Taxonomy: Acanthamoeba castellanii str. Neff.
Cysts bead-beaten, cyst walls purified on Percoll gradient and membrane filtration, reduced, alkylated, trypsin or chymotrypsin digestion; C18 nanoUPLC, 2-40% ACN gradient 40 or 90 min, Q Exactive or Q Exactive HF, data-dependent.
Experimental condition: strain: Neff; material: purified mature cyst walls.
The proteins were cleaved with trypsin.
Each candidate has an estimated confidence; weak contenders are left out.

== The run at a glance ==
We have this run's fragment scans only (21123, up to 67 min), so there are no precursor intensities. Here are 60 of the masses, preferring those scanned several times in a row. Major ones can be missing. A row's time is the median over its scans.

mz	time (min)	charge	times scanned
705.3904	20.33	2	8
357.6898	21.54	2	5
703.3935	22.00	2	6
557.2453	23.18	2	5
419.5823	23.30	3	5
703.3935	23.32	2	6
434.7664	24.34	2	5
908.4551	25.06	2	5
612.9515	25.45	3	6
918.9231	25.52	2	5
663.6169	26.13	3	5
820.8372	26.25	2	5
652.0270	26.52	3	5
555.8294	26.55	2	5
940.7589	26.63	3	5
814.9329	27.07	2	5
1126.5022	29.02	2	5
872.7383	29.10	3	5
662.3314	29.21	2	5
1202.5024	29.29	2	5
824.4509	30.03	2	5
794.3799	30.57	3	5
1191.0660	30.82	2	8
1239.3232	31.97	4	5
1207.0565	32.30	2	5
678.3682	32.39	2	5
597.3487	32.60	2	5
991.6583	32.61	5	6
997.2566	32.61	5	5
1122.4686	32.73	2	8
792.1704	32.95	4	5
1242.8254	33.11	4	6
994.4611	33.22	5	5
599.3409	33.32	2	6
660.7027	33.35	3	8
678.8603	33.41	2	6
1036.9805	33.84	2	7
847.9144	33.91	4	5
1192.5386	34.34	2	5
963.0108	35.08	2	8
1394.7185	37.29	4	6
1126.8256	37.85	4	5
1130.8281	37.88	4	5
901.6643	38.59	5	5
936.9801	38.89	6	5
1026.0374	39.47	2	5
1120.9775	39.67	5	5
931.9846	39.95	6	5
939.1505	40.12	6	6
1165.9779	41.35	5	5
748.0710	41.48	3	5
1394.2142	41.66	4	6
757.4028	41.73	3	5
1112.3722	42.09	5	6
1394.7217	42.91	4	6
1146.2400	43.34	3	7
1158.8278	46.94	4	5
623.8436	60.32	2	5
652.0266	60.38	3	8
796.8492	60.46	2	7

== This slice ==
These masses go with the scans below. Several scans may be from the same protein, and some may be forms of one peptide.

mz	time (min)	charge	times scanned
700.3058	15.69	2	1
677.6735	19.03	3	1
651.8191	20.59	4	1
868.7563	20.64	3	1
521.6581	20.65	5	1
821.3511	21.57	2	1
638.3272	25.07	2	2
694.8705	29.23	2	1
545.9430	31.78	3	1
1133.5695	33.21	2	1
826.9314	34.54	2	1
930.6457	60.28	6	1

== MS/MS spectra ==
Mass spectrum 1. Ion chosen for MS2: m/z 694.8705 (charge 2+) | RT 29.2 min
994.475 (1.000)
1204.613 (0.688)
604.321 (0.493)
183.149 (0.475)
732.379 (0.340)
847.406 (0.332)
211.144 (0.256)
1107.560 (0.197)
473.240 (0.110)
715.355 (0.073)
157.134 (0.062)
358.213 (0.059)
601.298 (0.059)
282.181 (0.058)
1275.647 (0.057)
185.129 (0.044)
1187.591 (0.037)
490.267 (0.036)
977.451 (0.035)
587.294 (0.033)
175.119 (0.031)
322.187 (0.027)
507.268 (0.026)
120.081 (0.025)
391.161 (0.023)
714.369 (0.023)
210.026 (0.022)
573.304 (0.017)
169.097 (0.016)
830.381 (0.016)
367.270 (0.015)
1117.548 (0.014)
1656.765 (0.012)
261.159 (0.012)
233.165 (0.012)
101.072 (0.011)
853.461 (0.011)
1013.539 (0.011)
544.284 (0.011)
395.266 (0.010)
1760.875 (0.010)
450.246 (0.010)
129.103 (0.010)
Fragment assignments: 175.12 y1 +R, 322.19 y2 +F, 450.25 y3 +Q, 507.27 y4 +G, 604.32 y5 +P, 732.38 y6 +Q, 847.41 y7 +D, 994.48 y8 +F, 1107.56 y9 +I, 1204.61 y10 +P, 1275.65 y11 +A, 185.13 b2 +LA, 282.18 b3 +P, 395.27 b4 +I, 587.29 y5-NH3, 715.36 y6-NH3, 830.38 y7-NH3, 977.45 y8-NH3, 1187.59 y10-NH3, 157.13 a2, 367.27 a4, 169.10 AP internal, 183.15 PI-CO internal, 211.14 PI internal, 233.17 IF-CO internal, 261.16 IF internal, 358.21 PIF internal, 391.16 FDQ internal, 473.24 PIFD internal, 601.30 PIFDQ internal, 101.07 immonium Q, 120.08 immonium F
What it could be:
  LAPIFDQPGQFR [very strong, 99%]

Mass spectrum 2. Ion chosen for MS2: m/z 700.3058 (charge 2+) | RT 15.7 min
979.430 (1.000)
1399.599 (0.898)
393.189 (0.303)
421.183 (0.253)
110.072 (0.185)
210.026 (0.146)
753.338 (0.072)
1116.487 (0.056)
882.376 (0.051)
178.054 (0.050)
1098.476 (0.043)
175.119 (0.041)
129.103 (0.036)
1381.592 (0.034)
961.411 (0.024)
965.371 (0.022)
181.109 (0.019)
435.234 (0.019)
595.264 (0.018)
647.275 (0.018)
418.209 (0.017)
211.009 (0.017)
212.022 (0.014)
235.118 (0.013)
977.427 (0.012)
Fragment assignments: 175.12 y1 +R, 435.23 y3 +PY, 595.26 y4 +C[Carbamidomethyl], 753.34 y6 +SA, 882.38 y7 +E, 979.43 y8 +P, 1116.49 y9 +H, 421.18 b4, 647.28 b6 +PE, 965.37 b9 +SAC[Carbamidomethyl], 418.21 y3-NH3, 961.41 y8-H2O, 1098.48 y9-H2O, 393.19 a4, 1399.60 precursor, 235.12 HP internal, 110.07 immonium H
What it could be:
  [Gln->pyro-Glu]-QTAHPESAC[Carbamidomethyl]PYR [very strong, 99%]

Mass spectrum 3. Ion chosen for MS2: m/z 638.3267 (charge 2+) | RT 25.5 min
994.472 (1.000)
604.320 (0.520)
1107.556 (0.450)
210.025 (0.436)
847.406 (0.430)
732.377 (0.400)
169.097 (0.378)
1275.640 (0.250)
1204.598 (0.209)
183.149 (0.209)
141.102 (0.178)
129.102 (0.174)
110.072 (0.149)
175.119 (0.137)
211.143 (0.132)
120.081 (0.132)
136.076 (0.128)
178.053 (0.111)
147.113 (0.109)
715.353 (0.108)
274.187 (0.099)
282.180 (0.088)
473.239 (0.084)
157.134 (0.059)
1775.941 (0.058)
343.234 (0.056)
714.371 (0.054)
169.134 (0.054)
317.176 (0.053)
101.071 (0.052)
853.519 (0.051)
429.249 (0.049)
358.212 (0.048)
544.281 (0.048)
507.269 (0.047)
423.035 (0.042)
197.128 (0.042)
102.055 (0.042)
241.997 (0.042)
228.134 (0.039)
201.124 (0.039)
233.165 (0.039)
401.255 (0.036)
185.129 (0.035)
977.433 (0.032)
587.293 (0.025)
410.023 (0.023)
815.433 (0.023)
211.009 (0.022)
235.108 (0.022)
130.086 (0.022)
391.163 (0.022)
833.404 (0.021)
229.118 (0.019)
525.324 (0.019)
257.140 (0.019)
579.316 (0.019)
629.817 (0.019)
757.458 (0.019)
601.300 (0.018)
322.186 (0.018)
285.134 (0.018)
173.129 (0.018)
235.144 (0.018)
Relative to scan 1, this peptide measures about 113.09 Da lighter. Recurring here: scan 1's y2, y4, y5, y6, y7, y8, y9 and y10. Moved by the same mass: scan 1's b3 to 169.10 (b2 here), b4 to 282.18 (b3 here).
Fragment assignments: 175.12 y1 +R, 322.19 y2 +F, 507.27 y4 +GQ, 604.32 y5 +P, 732.38 y6 +Q, 847.41 y7 +D, 994.47 y8 +F, 1107.56 y9 +I, 1204.60 y10 +P, 169.10 b2 +AP, 282.18 b3 +I, 429.25 b4 +F, 544.28 b5 +D, 587.29 y5-NH3, 715.35 y6-NH3, 141.10 a2, 401.26 a4, 629.82 precursor-NH3^2, 1275.64 precursor, 183.15 PI-CO internal, 211.14 PI internal, 358.21 PIF internal, 391.16 FDQ internal, 473.24 PIFD internal, 601.30 PIFDQ internal, 101.07 immonium Q, 120.08 immonium F
What it could be:
  APIFDQPGQFR [very strong, 99%]

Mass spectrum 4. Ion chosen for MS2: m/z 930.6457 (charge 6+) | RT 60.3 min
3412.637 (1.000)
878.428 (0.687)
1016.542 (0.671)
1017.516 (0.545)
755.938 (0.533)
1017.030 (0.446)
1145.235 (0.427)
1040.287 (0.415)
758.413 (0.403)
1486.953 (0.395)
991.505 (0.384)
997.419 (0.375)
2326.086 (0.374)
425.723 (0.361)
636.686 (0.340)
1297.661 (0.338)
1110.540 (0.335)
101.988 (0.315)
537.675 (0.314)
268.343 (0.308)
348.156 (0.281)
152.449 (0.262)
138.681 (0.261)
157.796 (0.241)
Fragment assignments: no assignments
What it could be: no confident match

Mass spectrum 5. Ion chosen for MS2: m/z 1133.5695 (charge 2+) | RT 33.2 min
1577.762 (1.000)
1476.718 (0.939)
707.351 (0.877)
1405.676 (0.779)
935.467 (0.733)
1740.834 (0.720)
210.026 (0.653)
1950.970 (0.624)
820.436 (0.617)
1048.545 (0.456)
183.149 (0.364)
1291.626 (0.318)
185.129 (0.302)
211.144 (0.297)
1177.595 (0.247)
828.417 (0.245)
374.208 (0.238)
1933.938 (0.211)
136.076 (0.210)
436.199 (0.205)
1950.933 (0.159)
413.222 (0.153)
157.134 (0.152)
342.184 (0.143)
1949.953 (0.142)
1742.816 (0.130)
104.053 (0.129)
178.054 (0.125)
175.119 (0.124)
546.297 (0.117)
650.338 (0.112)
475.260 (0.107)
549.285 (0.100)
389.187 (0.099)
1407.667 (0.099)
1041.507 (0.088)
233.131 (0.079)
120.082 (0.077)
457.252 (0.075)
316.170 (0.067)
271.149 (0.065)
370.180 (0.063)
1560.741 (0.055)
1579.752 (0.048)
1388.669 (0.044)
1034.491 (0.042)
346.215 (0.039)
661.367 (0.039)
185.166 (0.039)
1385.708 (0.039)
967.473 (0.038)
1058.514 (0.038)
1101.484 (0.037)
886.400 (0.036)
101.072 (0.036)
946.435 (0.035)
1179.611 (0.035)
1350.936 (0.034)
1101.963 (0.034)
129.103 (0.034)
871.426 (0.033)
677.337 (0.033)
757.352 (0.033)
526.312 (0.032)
Fragment assignments: 175.12 y1 +R, 436.20 y3 +C[Carbamidomethyl]T, 549.29 y4 +L, 650.34 y5 +T, 707.35 y6 +G, 820.44 y7 +I, 935.47 y8 +D, 1048.55 y9 +I, 1177.60 y10 +E, 1291.63 y11 +N, 1405.68 y12 +N, 1476.72 y13 +A, 1577.76 y14 +T, 1740.83 y15 +Y, 1950.97 y17 +PI, 1041.51 y18^2 +M, 185.13 b2 +AI, 316.17 b3 +M, 413.22 b4 +P, 526.31 b5 +I, 1388.67 y12-NH3, 1560.74 y14-NH3, 1933.94 y17-NH3, 967.47 y17-NH3^2, 157.13 a2, 183.15 PI-CO internal, 211.14 PI internal, 342.18 IMP internal, 374.21 PIY internal, 475.26 PIYT internal, 546.30 PIYTA internal, 104.05 immonium M, 136.08 immonium Y
What it could be:
  AIMPIYTANNEIDIGTLC[Carbamidomethyl]TR [very strong, 99%]

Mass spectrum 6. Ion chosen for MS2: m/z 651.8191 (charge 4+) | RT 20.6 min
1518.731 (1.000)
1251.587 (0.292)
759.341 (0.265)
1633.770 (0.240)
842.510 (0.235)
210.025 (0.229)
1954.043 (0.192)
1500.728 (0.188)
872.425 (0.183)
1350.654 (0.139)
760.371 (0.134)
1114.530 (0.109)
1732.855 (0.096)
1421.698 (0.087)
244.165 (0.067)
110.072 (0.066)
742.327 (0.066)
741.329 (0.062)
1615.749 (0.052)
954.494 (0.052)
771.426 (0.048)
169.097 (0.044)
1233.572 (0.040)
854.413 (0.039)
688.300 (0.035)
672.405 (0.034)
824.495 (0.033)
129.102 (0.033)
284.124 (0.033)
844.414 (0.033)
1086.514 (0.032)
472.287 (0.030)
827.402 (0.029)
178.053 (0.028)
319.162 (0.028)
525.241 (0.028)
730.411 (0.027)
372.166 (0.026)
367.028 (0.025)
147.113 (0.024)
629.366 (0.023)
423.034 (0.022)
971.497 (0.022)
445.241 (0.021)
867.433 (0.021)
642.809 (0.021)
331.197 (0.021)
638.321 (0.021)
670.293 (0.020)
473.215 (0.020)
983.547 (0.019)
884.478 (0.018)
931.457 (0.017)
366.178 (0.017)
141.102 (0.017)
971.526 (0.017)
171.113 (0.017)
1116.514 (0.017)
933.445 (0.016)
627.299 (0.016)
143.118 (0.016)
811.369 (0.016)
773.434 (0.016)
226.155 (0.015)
Fragment assignments: 147.11 y1 +K, 244.17 y2 +P, 331.20 y3 +S, 445.24 y4 +N, 629.37 y6 +AI, 730.41 y7 +T, 954.49 y9 +SH, 1114.53 y10 +C[Carbamidomethyl], 1251.59 y11 +H, 1350.65 y12 +V, 1421.70 y13 +A, 1518.73 y14 +P, 1633.77 y15 +D, 1732.86 y16 +V, 372.17 b3 +SFH, 473.22 b4 +T, 688.30 b6 +TN, 759.34 b7 +A, 872.43 b8 +L, 971.50 b9 +V, 1086.51 b10 +D, 129.10 y1-H2O, 226.16 y2-H2O, 1233.57 y11-H2O, 1500.73 y14-H2O, 1615.75 y15-H2O, 670.29 b6-H2O, 741.33 b7-H2O, 742.33 b7-NH3, 854.41 b8-H2O, 141.10 PA-CO internal, 143.12 AV-CO internal, 169.10 PA internal, 171.11 AV internal, 284.12 DPA internal, 110.07 immonium H
What it could be:
  SFHTTNALVDPAVHC[Carbamidomethyl]SHTAINSPK [very strong, 99%]

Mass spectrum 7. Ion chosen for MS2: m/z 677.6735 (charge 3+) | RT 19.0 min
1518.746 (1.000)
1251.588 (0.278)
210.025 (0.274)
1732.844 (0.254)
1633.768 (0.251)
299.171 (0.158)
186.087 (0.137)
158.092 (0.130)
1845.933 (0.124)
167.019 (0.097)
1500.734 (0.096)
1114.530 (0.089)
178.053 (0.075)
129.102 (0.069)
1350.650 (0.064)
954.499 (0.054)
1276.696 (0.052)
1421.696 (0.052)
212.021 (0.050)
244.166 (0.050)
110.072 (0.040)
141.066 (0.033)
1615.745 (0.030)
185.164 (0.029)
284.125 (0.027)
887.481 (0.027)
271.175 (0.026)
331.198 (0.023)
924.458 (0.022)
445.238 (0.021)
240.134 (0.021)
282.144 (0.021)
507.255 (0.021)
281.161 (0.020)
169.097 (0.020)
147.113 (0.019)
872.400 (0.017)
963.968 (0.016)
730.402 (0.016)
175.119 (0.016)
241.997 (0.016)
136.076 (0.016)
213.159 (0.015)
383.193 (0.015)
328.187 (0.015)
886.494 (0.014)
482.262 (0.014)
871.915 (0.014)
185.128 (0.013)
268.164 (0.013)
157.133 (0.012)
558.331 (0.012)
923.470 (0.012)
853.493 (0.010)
Relative to scan 6, the neutral mass is about 573.25 Da lighter. The peaks in common include scan 6's y9, y10, y11, y12, y13, y14, y15 and y16. Shifted by that mass: scan 6's b7 to 186.09 (b2 here), b8 to 299.17 (b3 here).
Fragment assignments: 147.11 y1 +K, 244.17 y2 +P, 331.20 y3 +S, 445.24 y4 +N, 730.40 y7 +TAI, 954.50 y9 +SH, 1114.53 y10 +C[Carbamidomethyl], 1251.59 y11 +H, 1350.65 y12 +V, 1421.70 y13 +A, 1518.75 y14 +P, 1633.77 y15 +D, 1732.84 y16 +V, 1845.93 y17 +L, 923.47 y17^2, 186.09 b2 +NA, 299.17 b3 +L, 129.10 y1-H2O, 1500.73 y14-H2O, 281.16 b3-H2O, 282.14 b3-NH3, 158.09 a2, 271.18 a3, 157.13 AL-CO internal, 169.10 PA internal, 185.13 AL internal, 185.16 LV-CO internal, 213.16 LV internal, 268.16 PAV internal, 284.13 DPA internal, 328.19 LVD internal, 383.19 VDPA internal, 110.07 immonium H
What it could be:
  NALVDPAVHC[Carbamidomethyl]SHTAINSPK [very strong, 99%]

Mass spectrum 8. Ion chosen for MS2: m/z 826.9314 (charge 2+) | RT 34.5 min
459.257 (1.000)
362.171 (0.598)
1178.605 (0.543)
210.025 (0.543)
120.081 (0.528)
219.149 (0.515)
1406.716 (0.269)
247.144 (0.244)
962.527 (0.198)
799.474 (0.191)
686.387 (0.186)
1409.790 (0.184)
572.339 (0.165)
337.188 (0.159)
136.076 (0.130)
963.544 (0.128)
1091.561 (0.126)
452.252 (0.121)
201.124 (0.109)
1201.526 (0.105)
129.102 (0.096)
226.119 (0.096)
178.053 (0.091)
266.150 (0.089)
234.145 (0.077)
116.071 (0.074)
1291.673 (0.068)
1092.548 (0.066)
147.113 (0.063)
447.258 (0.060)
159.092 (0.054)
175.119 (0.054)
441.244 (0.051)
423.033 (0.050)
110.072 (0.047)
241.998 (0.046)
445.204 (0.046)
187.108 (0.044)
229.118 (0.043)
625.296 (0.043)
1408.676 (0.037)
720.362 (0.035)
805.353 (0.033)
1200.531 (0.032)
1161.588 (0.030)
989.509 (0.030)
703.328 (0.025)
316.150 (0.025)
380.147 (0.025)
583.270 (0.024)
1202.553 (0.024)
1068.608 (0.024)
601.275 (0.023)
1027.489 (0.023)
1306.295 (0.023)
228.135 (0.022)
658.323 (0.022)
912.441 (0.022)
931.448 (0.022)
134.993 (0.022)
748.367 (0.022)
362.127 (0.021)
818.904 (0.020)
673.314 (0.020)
Fragment assignments: 147.11 y1 +K, 234.15 y2 +S, 459.26 y4 +PQ, 572.34 y5 +L, 686.39 y6 +N, 799.47 y7 +L, 962.53 y8 +Y, 1091.56 y9 +E, 1178.61 y10 +S, 1406.72 y12 +DI, 247.14 b2 +FV, 362.17 b3 +D, 1291.67 b11, 129.10 y1-H2O, 441.24 y4-H2O, 1161.59 y10-NH3, 673.31 b6-H2O, 219.15 a2, 201.12 IS internal, 226.12 PQ internal, 228.14 LN internal, 229.12 DI internal, 316.15 DIS internal, 380.15 SEY internal, 120.08 immonium F, 136.08 immonium Y
What it could be:
  FVDISEYLNLPQSK [very strong, 99%]

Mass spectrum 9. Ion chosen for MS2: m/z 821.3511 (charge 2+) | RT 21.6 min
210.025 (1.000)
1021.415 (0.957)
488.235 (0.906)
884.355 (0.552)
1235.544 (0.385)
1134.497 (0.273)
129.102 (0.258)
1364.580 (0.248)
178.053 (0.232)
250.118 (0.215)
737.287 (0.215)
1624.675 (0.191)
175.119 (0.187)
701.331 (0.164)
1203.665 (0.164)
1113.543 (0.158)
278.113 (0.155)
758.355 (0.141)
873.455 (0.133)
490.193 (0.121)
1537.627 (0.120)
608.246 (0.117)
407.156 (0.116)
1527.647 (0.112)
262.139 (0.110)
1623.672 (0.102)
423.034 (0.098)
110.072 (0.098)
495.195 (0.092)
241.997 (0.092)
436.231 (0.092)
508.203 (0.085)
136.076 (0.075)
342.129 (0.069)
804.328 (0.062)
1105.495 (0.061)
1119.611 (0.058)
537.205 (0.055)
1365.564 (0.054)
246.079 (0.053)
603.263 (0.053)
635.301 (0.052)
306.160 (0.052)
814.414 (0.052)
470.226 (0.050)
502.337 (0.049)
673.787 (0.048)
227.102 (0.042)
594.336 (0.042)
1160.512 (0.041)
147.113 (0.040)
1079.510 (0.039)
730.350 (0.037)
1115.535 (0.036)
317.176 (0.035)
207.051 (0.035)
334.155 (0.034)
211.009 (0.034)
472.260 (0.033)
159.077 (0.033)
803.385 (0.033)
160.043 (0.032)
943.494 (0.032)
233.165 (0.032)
Fragment assignments: 175.12 y1 +R, 537.21 y4 +C[Carbamidomethyl]SD, 608.25 y5 +A, 737.29 y6 +E, 884.36 y7 +F, 1021.42 y8 +H, 1134.50 y9 +L, 1235.54 y10 +T, 1364.58 y11 +E, 1527.65 y12 +Y, 278.11 b2 +NY, 407.16 b3 +E, 508.20 b4 +T, 1105.50 b9, 673.79 y11-H2O^2, 490.19 b4-H2O, 250.12 a2, 110.07 immonium H, 136.08 immonium Y
What it could be:
  NYETLHFEAC[Carbamidomethyl]SDR [very strong, 99%]

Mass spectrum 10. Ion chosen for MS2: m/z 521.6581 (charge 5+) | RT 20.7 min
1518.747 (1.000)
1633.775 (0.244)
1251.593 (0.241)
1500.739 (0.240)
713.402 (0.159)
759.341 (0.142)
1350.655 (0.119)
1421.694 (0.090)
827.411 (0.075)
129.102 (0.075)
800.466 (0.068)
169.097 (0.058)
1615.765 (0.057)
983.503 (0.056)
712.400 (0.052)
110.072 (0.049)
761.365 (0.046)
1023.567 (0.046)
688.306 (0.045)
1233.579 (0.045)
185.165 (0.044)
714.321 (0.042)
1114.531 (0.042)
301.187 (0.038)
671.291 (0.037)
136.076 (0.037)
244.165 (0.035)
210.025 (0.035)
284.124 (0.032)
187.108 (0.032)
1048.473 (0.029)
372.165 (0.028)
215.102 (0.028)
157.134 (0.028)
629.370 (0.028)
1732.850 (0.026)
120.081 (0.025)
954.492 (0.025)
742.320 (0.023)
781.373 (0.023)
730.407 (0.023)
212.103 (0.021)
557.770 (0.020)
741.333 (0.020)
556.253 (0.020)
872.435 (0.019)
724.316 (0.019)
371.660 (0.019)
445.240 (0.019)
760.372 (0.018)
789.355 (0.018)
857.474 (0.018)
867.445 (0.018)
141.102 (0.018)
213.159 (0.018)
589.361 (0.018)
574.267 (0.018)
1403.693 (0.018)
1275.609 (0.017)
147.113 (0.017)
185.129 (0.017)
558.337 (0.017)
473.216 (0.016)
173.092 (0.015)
The same neutral mass as scan 6, in a different charge state and at about the same time. Shared peaks include that scan's y9, y10, y11, y12, y13, y14, y15 and y16.
Fragment assignments: 147.11 y1 +K, 244.17 y2 +P, 445.24 y4 +NS, 629.37 y6 +AI, 730.41 y7 +T, 954.49 y9 +SH, 1114.53 y10 +C[Carbamidomethyl], 557.77 y10^2, 1251.59 y11 +H, 1350.66 y12 +V, 1421.69 y13 +A, 1518.75 y14 +P, 1633.78 y15 +D, 1732.85 y16 +V, 372.17 b3 +SFH, 473.22 b4 +T, 574.27 b5 +T, 688.31 b6 +N, 759.34 b7 +A, 872.44 b8 +L, 129.10 y1-H2O, 712.40 y7-H2O, 1233.58 y11-H2O, 1403.69 y13-H2O, 1500.74 y14-H2O, 1615.77 y15-H2O, 556.25 b5-H2O, 741.33 b7-H2O, 742.32 b7-NH3, 371.66 b7-NH3^2, 141.10 PA-CO internal, 157.13 AL-CO internal, 169.10 PA internal, 173.09 TA internal, 185.13 AL internal, 185.17 LV-CO internal, 187.11 VD-CO internal, 213.16 LV internal, 215.10 VD internal, 284.12 DPA internal, 110.07 immonium H, 120.08 immonium F
What it could be:
  SFHTTNALVDPAVHC[Carbamidomethyl]SHTAINSPK [very strong, 99%]

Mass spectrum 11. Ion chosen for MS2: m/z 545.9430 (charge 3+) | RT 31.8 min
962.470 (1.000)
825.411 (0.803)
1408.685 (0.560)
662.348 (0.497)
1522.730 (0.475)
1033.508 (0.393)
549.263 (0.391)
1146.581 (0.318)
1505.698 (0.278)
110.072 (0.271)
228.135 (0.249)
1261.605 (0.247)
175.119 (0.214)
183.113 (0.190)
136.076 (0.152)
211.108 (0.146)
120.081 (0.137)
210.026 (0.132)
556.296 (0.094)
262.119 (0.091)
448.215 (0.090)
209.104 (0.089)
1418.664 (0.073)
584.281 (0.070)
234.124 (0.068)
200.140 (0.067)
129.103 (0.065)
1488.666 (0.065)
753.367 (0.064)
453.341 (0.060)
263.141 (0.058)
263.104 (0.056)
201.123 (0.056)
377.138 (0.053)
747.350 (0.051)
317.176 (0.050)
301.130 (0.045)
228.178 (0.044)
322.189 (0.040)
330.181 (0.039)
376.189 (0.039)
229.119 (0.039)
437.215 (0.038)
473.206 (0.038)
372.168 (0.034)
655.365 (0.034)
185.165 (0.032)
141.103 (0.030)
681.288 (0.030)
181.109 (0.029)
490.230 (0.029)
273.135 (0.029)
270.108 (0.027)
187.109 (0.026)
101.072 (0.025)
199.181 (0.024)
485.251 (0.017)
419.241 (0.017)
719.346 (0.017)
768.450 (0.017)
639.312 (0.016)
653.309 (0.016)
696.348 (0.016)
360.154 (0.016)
Fragment assignments: 175.12 y1 +R, 448.22 y4 +ASD, 549.26 y5 +T, 662.35 y6 +I, 825.41 y7 +Y, 962.47 y8 +H, 1033.51 y9 +A, 1408.69 y12 +FDL, 1522.73 y13 +N, 228.14 b2 +LN, 490.23 b4 +FD, 360.15 y3-NH3, 1505.70 y13-NH3, 211.11 b2-NH3, 473.21 b4-NH3, 200.14 a2, 181.11 AH-CO internal, 201.12 DL-CO internal, 209.10 AH internal, 229.12 DL internal, 234.12 NF-CO internal, 262.12 NF internal, 263.10 FD internal, 273.14 HY-CO internal, 301.13 HY internal, 322.19 LAH internal, 372.17 AHY internal, 376.19 FDL internal, 437.22 DLAH internal, 485.25 LAHY internal, 110.07 immonium H, 120.08 immonium F, 136.08 immonium Y
What it could be:
  LNFDLAHYITASDR [very strong, 99%]

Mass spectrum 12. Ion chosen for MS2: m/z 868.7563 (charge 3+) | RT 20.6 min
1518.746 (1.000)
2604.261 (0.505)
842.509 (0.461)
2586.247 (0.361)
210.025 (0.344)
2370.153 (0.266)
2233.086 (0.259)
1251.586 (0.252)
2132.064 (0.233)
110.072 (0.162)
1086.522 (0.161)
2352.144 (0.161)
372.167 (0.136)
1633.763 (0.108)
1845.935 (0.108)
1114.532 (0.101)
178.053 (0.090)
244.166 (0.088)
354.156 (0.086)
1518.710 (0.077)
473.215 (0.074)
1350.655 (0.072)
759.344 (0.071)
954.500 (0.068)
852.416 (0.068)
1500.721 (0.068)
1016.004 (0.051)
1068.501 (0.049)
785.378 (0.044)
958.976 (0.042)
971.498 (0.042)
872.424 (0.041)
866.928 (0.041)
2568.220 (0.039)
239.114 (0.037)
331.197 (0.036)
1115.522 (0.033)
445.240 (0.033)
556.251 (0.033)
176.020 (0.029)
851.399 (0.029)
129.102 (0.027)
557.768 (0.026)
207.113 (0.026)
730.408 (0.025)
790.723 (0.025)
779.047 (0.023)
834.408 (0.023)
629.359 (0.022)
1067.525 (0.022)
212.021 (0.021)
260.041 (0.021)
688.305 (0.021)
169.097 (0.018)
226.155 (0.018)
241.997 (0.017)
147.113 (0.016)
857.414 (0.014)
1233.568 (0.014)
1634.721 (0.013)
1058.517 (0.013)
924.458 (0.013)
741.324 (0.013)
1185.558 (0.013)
The same neutral mass as scan 6, at another charge and at about the same time. The peaks in common include that scan's y6, y7, y9, y10, y11, y12, y14 and y15.
Fragment assignments: 147.11 y1 +K, 244.17 y2 +P, 331.20 y3 +S, 445.24 y4 +N, 629.36 y6 +AI, 730.41 y7 +T, 954.50 y9 +SH, 1114.53 y10 +C[Carbamidomethyl], 557.77 y10^2, 1251.59 y11 +H, 1350.66 y12 +V, 1518.75 y14 +PA, 1633.76 y15 +D, 866.93 y16^2 +V, 1845.94 y17 +L, 958.98 y18^2 +A, 1016.00 y19^2 +N, 2132.06 y20 +T, 2233.09 y21 +T, 2370.15 y22 +H, 790.72 y22^3, 372.17 b3 +SFH, 473.22 b4 +T, 688.31 b6 +TN, 759.34 b7 +A, 872.42 b8 +L, 971.50 b9 +V, 1086.52 b10 +D, 129.10 y1-H2O, 226.16 y2-H2O, 1233.57 y11-H2O, 1500.72 y14-H2O, 2352.14 y22-H2O, 354.16 b3-H2O, 556.25 b5-H2O, 741.32 b7-H2O, 1068.50 b10-H2O, 207.11 a2, 2604.26 precursor, 169.10 PA internal, 239.11 HT internal, 110.07 immonium H
What it could be:
  SFHTTNALVDPAVHC[Carbamidomethyl]SHTAINSPK [very strong, 99%]

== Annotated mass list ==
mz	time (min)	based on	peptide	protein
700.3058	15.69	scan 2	[Gln->pyro-Glu]-QTAHPESAC[Carbamidomethyl]PYR	Zinc finger protein (L8GXW3)
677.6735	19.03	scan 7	NALVDPAVHC[Carbamidomethyl]SHTAINSPK	Zinc finger protein (L8GXW3)
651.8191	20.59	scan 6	SFHTTNALVDPAVHC[Carbamidomethyl]SHTAINSPK	Zinc finger protein (L8GXW3)
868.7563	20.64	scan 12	SFHTTNALVDPAVHC[Carbamidomethyl]SHTAINSPK	Zinc finger protein (L8GXW3)
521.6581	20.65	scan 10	SFHTTNALVDPAVHC[Carbamidomethyl]SHTAINSPK	Zinc finger protein (L8GXW3)
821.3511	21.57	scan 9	NYETLHFEAC[Carbamidomethyl]SDR	Zinc finger protein (L8GXW3)
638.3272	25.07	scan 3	APIFDQPGQFR	Zinc finger protein (L8GXW3)
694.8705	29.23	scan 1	LAPIFDQPGQFR	Zinc finger protein (L8GXW3)
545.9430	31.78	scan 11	LNFDLAHYITASDR	Zinc finger protein (L8GXW3)
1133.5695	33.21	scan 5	AIMPIYTANNEIDIGTLC[Carbamidomethyl]TR	Zinc finger protein (L8GXW3)
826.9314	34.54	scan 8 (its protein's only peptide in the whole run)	FVDISEYLNLPQSK	RWP-RK domain-containing protein (L8H051) (rests on one peptide)
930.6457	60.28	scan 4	not assigned	-

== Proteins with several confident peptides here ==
- Scans 1, 2, 3, 5, 6, 7, 9, 10, 11 and 12: 8 peptides of Zinc finger protein (ACA1_066080, L8GXW3). These scans cover residues 44-57, 131-142, 150-162, 173-192, 221-232 and 242-265 of its 485 residues.